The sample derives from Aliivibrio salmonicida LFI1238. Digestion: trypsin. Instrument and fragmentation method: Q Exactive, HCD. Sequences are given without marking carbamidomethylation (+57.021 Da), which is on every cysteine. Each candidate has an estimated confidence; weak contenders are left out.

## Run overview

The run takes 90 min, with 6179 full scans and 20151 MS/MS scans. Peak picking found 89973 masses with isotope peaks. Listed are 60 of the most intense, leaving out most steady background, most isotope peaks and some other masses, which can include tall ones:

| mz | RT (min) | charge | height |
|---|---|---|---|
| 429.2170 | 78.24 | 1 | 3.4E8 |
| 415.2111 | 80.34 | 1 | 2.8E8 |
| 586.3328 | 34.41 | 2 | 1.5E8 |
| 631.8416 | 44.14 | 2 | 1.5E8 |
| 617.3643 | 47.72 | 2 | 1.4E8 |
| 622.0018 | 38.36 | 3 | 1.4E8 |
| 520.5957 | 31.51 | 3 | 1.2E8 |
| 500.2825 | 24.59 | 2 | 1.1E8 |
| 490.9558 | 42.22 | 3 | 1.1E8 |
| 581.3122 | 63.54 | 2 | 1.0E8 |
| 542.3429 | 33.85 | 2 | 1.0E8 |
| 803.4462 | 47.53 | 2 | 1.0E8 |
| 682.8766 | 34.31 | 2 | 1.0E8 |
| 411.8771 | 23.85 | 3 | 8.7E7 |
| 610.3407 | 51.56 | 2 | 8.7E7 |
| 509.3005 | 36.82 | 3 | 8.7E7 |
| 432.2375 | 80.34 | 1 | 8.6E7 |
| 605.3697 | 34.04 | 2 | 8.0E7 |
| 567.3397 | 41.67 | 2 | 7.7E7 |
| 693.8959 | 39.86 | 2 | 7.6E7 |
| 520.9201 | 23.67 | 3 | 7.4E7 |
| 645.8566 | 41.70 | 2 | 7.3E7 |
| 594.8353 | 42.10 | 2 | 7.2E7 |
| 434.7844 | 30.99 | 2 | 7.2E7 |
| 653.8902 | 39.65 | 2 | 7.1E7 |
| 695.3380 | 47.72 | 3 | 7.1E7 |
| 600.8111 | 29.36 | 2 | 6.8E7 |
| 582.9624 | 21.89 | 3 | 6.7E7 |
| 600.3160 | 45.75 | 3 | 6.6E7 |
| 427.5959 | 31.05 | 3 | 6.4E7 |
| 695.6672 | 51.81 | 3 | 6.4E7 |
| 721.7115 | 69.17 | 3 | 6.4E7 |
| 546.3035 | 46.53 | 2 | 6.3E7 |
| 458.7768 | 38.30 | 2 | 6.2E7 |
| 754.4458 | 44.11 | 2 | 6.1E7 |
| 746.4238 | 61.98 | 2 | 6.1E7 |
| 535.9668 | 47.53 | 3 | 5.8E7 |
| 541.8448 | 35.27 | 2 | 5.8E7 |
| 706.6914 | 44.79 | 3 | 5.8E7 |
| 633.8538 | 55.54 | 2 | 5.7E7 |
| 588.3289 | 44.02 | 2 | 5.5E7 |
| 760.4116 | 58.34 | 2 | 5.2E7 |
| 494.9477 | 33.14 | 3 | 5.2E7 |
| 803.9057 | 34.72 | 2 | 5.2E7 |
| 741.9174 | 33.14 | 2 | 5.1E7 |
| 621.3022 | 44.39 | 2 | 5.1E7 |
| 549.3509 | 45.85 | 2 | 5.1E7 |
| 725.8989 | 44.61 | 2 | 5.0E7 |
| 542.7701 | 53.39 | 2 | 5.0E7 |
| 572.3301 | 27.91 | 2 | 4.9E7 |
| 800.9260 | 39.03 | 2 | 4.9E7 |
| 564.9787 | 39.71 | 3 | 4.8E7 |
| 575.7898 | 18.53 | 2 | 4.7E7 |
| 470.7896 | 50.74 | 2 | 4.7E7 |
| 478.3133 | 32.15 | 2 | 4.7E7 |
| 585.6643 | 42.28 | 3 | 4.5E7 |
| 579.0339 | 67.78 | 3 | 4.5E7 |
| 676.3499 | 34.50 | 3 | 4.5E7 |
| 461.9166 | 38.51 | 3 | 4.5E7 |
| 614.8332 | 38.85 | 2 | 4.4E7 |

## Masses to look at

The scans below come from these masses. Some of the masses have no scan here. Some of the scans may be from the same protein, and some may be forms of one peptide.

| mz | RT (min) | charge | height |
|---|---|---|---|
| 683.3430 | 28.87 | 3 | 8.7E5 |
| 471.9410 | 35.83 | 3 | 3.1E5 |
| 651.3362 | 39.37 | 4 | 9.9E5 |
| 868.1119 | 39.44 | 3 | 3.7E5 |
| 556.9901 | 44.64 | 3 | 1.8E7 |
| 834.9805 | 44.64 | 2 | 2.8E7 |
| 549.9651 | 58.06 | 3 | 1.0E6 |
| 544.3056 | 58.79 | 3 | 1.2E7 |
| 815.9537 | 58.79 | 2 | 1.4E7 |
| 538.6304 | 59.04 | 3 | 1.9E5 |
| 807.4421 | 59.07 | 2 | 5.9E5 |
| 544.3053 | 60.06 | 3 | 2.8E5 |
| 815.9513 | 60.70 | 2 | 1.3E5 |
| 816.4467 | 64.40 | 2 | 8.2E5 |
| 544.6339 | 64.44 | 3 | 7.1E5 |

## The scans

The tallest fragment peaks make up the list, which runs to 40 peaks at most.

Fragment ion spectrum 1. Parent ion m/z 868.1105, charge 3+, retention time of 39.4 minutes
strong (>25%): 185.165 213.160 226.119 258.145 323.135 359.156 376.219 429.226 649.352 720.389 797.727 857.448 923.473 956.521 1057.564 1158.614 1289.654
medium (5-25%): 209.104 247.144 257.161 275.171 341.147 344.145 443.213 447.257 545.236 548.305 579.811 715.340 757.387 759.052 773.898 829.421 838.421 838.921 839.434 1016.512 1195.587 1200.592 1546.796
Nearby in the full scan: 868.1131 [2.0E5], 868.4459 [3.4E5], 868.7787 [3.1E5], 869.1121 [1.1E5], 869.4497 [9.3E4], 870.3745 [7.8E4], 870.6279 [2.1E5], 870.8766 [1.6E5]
Proposed peptide: VLN[+0.9840]DKWGIESGLMTTVHATTATQK - 95%
Labelled peaks:
185.165 → a2
209.104 → internal HA
213.160 → b2
257.161 → y2-18
258.145 → y2-17
275.171 → y2
344.145 → internal LN[+0.9840]D
359.156 → internal N[+0.9840]DK
376.219 → y3
429.226 → y8^2
443.213 → b4
447.257 → y4
545.236 → internal N[+0.9840]DKW
548.305 → y5
579.811 → y11^2
649.352 → y6
720.389 → y7
757.387 → b6
759.052 → y21^3
773.898 → y15^2
829.421 → y16-18^2
838.421 → y16^2
838.921 → y16^2 iso1
839.434 → y8-18
857.448 → y8
923.473 → y18^2
956.521 → y9
1016.512 → y19^2
1057.564 → y10
1158.614 → y11
1195.587 → y22^2
1200.592 → b11
1289.654 → y12
1546.796 → y15

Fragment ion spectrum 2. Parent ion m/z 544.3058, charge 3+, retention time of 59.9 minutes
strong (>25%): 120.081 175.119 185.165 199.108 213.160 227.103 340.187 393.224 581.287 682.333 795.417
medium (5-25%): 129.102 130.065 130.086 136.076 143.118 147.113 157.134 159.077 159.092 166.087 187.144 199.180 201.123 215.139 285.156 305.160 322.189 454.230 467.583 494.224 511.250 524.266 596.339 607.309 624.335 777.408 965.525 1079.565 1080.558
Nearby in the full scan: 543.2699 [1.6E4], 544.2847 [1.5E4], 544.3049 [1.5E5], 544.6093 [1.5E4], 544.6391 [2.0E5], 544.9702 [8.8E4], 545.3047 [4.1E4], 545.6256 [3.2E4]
Proposed peptide: VIPELNGLLTGMAFR - 99%
Labelled peaks:
120.081 → imm. F
159.077 → internal TG
175.119 → y1
185.165 → a2
187.144 → internal LT-28
199.108 → internal PE-28
213.160 → b2
215.139 → internal LT
227.103 → internal PE
285.156 → internal LNG
305.160 → y2-17
322.189 → y2
340.187 → internal IPE
393.224 → y3
454.230 → internal PELN
511.250 → internal PELNG
524.266 → y4
581.287 → y5
624.335 → internal PELNGL
682.333 → y6
777.408 → y7-18
795.417 → y7
965.525 → y9
1079.565 → y10

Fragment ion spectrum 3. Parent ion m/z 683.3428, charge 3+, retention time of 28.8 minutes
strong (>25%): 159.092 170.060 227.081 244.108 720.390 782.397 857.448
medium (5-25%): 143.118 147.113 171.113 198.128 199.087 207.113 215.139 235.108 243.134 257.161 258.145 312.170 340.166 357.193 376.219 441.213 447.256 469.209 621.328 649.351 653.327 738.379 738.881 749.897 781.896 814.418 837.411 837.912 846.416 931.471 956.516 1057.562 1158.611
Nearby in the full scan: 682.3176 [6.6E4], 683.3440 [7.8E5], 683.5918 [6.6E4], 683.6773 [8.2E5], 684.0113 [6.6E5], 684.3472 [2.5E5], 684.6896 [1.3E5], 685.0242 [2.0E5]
Against scan 1, this peptide measures about 554.30 Da lighter. The peaks in common include that scan's y3, y4, y6, y7, y8, y9, y10 and y11.
Proposed peptide: WGIESGLM[+15.9949]TTVHATTATQK - 99%
Labelled peaks:
143.118 → internal GI-28
147.113 → y1
159.092 → imm. W
171.113 → internal GI
215.139 → internal IE-28
243.134 → internal IE
244.108 → b2
257.161 → y2-18
258.145 → y2-17
357.193 → b3
376.219 → y3
447.256 → y4
621.328 → y12-64^2
649.351 → y6
653.327 → y12^2
720.390 → y7
738.379 → y14^2
738.881 → y14^2 iso1
749.897 → y15-64^2
781.896 → y15^2
782.397 → y15^2 iso1
814.418 → y16-64^2
837.411 → y16-18^2
837.912 → y16-18^2 iso1
846.416 → y16^2
857.448 → y8
931.471 → y18^2
956.516 → y9
1057.562 → y10
1158.611 → y11

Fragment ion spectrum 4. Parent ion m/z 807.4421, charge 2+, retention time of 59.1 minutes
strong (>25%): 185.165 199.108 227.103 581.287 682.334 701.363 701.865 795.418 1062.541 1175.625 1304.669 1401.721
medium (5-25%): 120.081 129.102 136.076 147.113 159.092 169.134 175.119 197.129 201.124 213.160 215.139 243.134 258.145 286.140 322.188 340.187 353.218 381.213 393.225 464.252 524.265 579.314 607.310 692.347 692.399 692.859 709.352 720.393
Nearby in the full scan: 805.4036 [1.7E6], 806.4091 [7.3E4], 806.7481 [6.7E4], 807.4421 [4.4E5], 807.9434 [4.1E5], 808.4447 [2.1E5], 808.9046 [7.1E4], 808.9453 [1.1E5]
Relative to scan 2, this peptide measures about 17.03 Da lighter. Recurring here: scan 2's b2, y1, y2, y3, y4, y5, y6 and y7. Shifted by that mass: that scan's y10 to 1062.541.
Proposed peptide: VIPELN[-17.0265]GLLTGMAFR - 70% or anything else - 30%
Labelled peaks:
120.081 → imm. F
175.119 → y1
185.165 → a2
197.129 → internal LT-18
199.108 → internal PE-28
213.160 → b2
215.139 → internal LT
227.103 → internal PE
243.134 → internal EL
322.188 → y2
340.187 → internal IPE
381.213 → internal LN[-17.0265]GL
393.225 → y3
524.265 → y4
579.314 → y11-18^2
581.287 → y5
607.310 → internal PELN[-17.0265]GL
682.334 → y6
701.363 → y13^2
701.865 → y13^2 iso1
795.418 → y7
1062.541 → y10
1175.625 → y11
1304.669 → y12
1401.721 → y13

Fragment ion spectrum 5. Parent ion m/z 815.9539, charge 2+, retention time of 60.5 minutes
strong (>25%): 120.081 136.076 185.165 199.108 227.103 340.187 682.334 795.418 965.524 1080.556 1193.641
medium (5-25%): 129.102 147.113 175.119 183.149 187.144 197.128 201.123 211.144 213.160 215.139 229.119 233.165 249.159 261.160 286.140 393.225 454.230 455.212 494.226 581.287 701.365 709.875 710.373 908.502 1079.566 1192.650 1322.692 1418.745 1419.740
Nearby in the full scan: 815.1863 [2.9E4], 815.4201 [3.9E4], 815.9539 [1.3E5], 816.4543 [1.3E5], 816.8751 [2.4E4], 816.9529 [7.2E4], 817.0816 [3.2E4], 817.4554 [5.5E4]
The same neutral mass as scan 2, at another charge. The peaks in common include scan 2's b2, y1, y3, y5, y6, y7, y9 and y10.
Proposed peptide: VIPELNGLLTGMAFR - 99%
Labelled peaks:
120.081 → imm. F
175.119 → y1
183.149 → internal IP-28
185.165 → a2
187.144 → internal LT-28
197.128 → internal LT-18
199.108 → internal PE-28
211.144 → internal IP
213.160 → b2
215.139 → internal LT
227.103 → internal PE
340.187 → internal IPE
393.225 → y3
454.230 → internal PELN
581.287 → y5
682.334 → y6
701.365 → y13-17^2
709.875 → y13^2
710.373 → y13^2 iso1
795.418 → y7
908.502 → y8
965.524 → y9
1079.566 → y10
1192.650 → y11
1418.745 → y13
1419.740 → y13 iso1

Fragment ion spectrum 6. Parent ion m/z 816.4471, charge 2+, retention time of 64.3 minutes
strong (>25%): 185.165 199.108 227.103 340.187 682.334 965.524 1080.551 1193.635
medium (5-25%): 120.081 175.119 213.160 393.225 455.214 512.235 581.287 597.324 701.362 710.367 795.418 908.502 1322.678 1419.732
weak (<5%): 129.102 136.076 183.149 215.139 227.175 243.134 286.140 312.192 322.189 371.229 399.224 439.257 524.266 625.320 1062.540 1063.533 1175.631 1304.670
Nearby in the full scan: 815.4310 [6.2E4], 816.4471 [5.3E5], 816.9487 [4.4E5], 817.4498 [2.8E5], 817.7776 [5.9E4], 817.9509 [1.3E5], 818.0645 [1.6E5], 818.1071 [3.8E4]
Against scan 2, this peptide measures about 0.98 Da heavier. Shared peaks include scan 2's y1, y2, y3, y4, y5, y6, y7 and y9. Moved by the same mass: scan 2's y10 to 1080.551.
Proposed peptide: VIPELN[+0.9840]GLLTGMAFR - 99%
Labelled peaks:
120.081 → imm. F
175.119 → y1
185.165 → a2
199.108 → internal PE-28
213.160 → b2
215.139 → internal LT
227.103 → internal PE
227.175 → internal LL
243.134 → internal EL
286.140 → internal LN[+0.9840]G
322.189 → y2
340.187 → internal IPE
393.225 → y3
399.224 → internal LN[+0.9840]GL
439.257 → b4
455.214 → internal PELN[+0.9840]
512.235 → internal PELN[+0.9840]G
524.266 → y4
581.287 → y5
597.324 → y11^2
625.320 → internal PELN[+0.9840]GL
682.334 → y6
701.362 → y13-18^2
710.367 → y13^2
795.418 → y7
908.502 → y8
965.524 → y9
1062.540 → y10-18
1063.533 → y10-17
1080.551 → y10
1175.631 → y11-18
1193.635 → y11
1304.670 → y12-18
1322.678 → y12
1419.732 → y13

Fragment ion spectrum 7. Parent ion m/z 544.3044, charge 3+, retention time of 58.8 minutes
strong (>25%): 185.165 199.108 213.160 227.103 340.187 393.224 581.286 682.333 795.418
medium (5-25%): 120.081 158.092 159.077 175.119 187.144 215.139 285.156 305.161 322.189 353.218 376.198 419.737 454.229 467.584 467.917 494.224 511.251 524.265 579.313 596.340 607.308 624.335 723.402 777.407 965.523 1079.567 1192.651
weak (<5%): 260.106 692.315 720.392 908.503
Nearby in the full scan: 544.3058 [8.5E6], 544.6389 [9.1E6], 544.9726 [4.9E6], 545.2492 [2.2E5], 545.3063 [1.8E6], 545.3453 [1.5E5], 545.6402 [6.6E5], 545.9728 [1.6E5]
Same neutral mass as scan 5, at another charge, but 2 min earlier. Shared peaks include that scan's y3, y5, y6, y7, y8, y9, y10 and y11.
Proposed peptide: VIPELNGLLTGMAFR - 99%
Labelled peaks:
120.081 → imm. F
158.092 → y1-17
159.077 → internal TG
175.119 → y1
185.165 → a2
187.144 → internal LT-28
199.108 → internal PE-28
213.160 → b2
215.139 → internal LT
227.103 → internal PE
260.106 → internal GMA
285.156 → internal LNG
305.161 → y2-17
322.189 → y2
340.187 → internal IPE
376.198 → y3-17
393.224 → y3
454.229 → internal PELN
511.251 → internal PELNG
524.265 → y4
581.286 → y5
624.335 → internal PELNGL
682.333 → y6
723.402 → b7
777.407 → y7-18
795.418 → y7
908.503 → y8
965.523 → y9
1079.567 → y10
1192.651 → y11

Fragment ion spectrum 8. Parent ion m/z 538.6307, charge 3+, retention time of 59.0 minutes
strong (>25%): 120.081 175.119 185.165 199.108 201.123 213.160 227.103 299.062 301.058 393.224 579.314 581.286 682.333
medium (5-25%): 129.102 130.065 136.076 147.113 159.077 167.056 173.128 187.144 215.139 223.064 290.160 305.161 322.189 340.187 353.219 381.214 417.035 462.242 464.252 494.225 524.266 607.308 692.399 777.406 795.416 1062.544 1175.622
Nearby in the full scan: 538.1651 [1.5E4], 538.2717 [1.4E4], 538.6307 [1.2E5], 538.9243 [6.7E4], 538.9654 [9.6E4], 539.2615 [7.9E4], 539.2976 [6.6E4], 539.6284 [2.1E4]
Against scan 7, this peptide measures about 17.02 Da lighter. The peaks in common include scan 7's b2, y1, y2, y3, y4, y5, y6 and y7. Shifted by that mass: that scan's y10 to 1062.544, y11 to 1175.622.
Proposed peptide: VIPELN[-17.0265]GLLTGMAFR - 70% or anything else - 30%
Labelled peaks:
120.081 → imm. F
159.077 → internal TG
175.119 → y1
185.165 → a2
187.144 → internal LT-28
199.108 → internal PE-28
213.160 → b2
215.139 → internal LT
227.103 → internal PE
305.161 → y2-17
322.189 → y2
340.187 → internal IPE
381.214 → internal LN[-17.0265]GL
393.224 → y3
494.225 → internal PELN[-17.0265]G
524.266 → y4
579.314 → y11-18^2
581.286 → y5
607.308 → internal PELN[-17.0265]GL
682.333 → y6
777.406 → y7-18
795.416 → y7
1062.544 → y10
1175.622 → y11

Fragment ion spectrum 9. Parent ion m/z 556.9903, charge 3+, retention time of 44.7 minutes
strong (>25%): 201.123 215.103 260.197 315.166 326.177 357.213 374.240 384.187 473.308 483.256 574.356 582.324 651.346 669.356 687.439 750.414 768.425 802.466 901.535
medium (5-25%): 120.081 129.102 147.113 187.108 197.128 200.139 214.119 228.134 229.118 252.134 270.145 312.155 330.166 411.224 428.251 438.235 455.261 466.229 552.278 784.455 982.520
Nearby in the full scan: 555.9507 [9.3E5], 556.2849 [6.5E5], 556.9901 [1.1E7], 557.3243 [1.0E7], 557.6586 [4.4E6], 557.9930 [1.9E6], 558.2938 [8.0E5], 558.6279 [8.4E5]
Proposed peptide: VPTANVSVVDLTVNLK - 95%
Labelled peaks:
129.102 → y1-18
147.113 → y1
187.108 → internal VS
197.128 → b2
200.139 → internal NL-28
201.123 → internal TV
214.119 → internal NV
215.103 → internal VD
228.134 → internal NL
229.118 → internal DL
252.134 → internal PTA-18
260.197 → y2
270.145 → internal PTA
312.155 → internal DLT-18
315.166 → internal TVN
330.166 → internal DLT
357.213 → y3-17
374.240 → y3
384.187 → internal PTAN
428.251 → internal LTVN
455.261 → a5
466.229 → b5-17
473.308 → y4
483.256 → b5
574.356 → y5
582.324 → b6
651.346 → b7-18
669.356 → b7
687.439 → y6
750.414 → b8-18
768.425 → b8
784.455 → y7-18
802.466 → y7
901.535 → y8
982.520 → b10

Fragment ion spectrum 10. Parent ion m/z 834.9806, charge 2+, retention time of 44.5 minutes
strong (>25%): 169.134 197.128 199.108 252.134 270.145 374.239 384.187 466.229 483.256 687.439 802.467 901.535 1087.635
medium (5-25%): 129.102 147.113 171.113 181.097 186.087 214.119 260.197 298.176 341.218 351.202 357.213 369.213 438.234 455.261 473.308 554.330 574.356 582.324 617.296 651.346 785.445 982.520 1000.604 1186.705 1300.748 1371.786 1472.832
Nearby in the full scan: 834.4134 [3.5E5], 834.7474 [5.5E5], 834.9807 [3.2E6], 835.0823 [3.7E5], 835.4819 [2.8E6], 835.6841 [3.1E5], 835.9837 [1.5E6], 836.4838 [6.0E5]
Same neutral mass as scan 9, in a different charge state and at about the same time. The peaks in common include that scan's y1, y2, y3, y4, y5, y6, y7 and y8.
Proposed peptide: VPTANVSVVDLTVNLK - 99%
Labelled peaks:
129.102 → y1-18
147.113 → y1
169.134 → a2
171.113 → internal PT-28
181.097 → internal PT-18
186.087 → internal AN
197.128 → b2
199.108 → internal PT
214.119 → internal NV
252.134 → internal PTA-18
260.197 → y2
270.145 → internal PTA
298.176 → b3
341.218 → a4
351.202 → b4-18
357.213 → y3-17
369.213 → b4
374.239 → y3
384.187 → internal PTAN
455.261 → a5
466.229 → b5-17
473.308 → y4
483.256 → b5
554.330 → a6
574.356 → y5
582.324 → b6
651.346 → b7-18
687.439 → y6
785.445 → y15^2
802.467 → y7
901.535 → y8
982.520 → b10
1000.604 → y9
1087.635 → y10
1186.705 → y11
1300.748 → y12
1371.786 → y13
1472.832 → y14

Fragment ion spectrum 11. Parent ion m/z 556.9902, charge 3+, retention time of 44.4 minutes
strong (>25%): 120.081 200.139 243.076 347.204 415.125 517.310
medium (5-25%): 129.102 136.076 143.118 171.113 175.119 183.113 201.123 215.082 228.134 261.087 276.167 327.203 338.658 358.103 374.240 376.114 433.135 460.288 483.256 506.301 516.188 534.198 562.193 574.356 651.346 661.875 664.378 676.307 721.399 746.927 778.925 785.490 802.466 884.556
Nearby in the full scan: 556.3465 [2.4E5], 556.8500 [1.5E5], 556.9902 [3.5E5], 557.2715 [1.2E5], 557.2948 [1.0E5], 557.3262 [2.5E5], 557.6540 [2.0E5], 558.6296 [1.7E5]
The same precursor as scan 9 and at about the same time. Recurring here: scan 9's b5, y3, y5 and y7.
Proposed peptide: VPTANVSVVDLTVNLK - 90%
Labelled peaks:
129.102 → y1-18
374.240 → y3
483.256 → b5
574.356 → y5
651.346 → b7-18
802.466 → y7

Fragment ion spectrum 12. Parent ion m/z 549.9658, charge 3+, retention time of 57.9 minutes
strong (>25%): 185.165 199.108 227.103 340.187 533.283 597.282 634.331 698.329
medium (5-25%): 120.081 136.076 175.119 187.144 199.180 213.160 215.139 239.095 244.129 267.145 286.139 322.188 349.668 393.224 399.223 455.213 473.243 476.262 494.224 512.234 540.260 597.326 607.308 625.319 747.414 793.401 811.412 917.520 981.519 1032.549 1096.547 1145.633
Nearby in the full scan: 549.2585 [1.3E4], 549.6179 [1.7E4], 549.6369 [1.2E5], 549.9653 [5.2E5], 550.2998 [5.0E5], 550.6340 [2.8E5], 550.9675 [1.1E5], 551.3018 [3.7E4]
Relative to scan 6, this peptide measures about 16.00 Da heavier. Recurring here: scan 6's b2, y1, y2 and y3. Shifted by that mass: scan 6's y4 to 540.260, y5 to 597.282, y6 to 698.329, y7 to 811.412, y9 to 981.519.
Proposed peptide: VIPELN[+0.9840]GLLTGM[+15.9949]AFR - 98%
Labelled peaks:
120.081 → imm. F
175.119 → y1
185.165 → a2
187.144 → internal LT-28
199.108 → internal PE-28
213.160 → b2
215.139 → internal LT
227.103 → internal PE
286.139 → internal LN[+0.9840]G
322.188 → y2
340.187 → internal IPE
349.668 → y6^2
393.224 → y3
399.223 → internal LN[+0.9840]GL
455.213 → internal PELN[+0.9840]
476.262 → y4-64
512.234 → internal PELN[+0.9840]G
533.283 → y5-64
540.260 → y4
597.282 → y5
625.319 → internal PELN[+0.9840]GL
634.331 → y6-64
698.329 → y6
747.414 → y7-64
793.401 → y7-18
811.412 → y7
917.520 → y9-64
981.519 → y9
1032.549 → y10-64
1096.547 → y10
1145.633 → y11-64

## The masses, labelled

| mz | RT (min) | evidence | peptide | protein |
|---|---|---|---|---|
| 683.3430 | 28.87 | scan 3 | WGIESGLM[+15.9949]TTVHATTATQK | gap |
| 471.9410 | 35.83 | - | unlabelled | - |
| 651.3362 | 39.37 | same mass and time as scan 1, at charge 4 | VLN[+0.9840]DKWGIESGLMTTVHATTATQK | gap |
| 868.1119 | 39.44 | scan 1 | VLN[+0.9840]DKWGIESGLMTTVHATTATQK | gap |
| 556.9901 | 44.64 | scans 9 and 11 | VPTANVSVVDLTVNLK | gap |
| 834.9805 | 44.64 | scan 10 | VPTANVSVVDLTVNLK | gap |
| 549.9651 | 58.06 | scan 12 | VIPELN[+0.9840]GLLTGM[+15.9949]AFR | gap |
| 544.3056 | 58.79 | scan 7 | VIPELNGLLTGMAFR | gap |
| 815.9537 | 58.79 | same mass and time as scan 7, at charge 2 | VIPELNGLLTGMAFR | gap |
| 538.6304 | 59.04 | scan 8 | VIPELN[-17.0265]GLLTGMAFR (uncertain) | gap, if the peptide is right |
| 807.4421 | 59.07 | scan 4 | VIPELN[-17.0265]GLLTGMAFR (uncertain) | gap, if the peptide is right |
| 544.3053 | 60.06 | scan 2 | VIPELNGLLTGMAFR | gap |
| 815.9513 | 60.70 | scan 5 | VIPELNGLLTGMAFR | gap |
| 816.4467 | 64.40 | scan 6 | VIPELN[+0.9840]GLLTGMAFR | gap |
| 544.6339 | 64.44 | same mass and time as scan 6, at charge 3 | VIPELN[+0.9840]GLLTGMAFR | gap |

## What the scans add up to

- Scans 1, 2, 3, 5, 6, 7, 9, 10, 11 and 12: 4 peptides of Glyceraldehyde-3-phosphate dehydrogenase (gap, B6ENP0). These scans cover residues 160-183 and 217-247 of its 330 residues. Scans 4 and 8 may belong here too.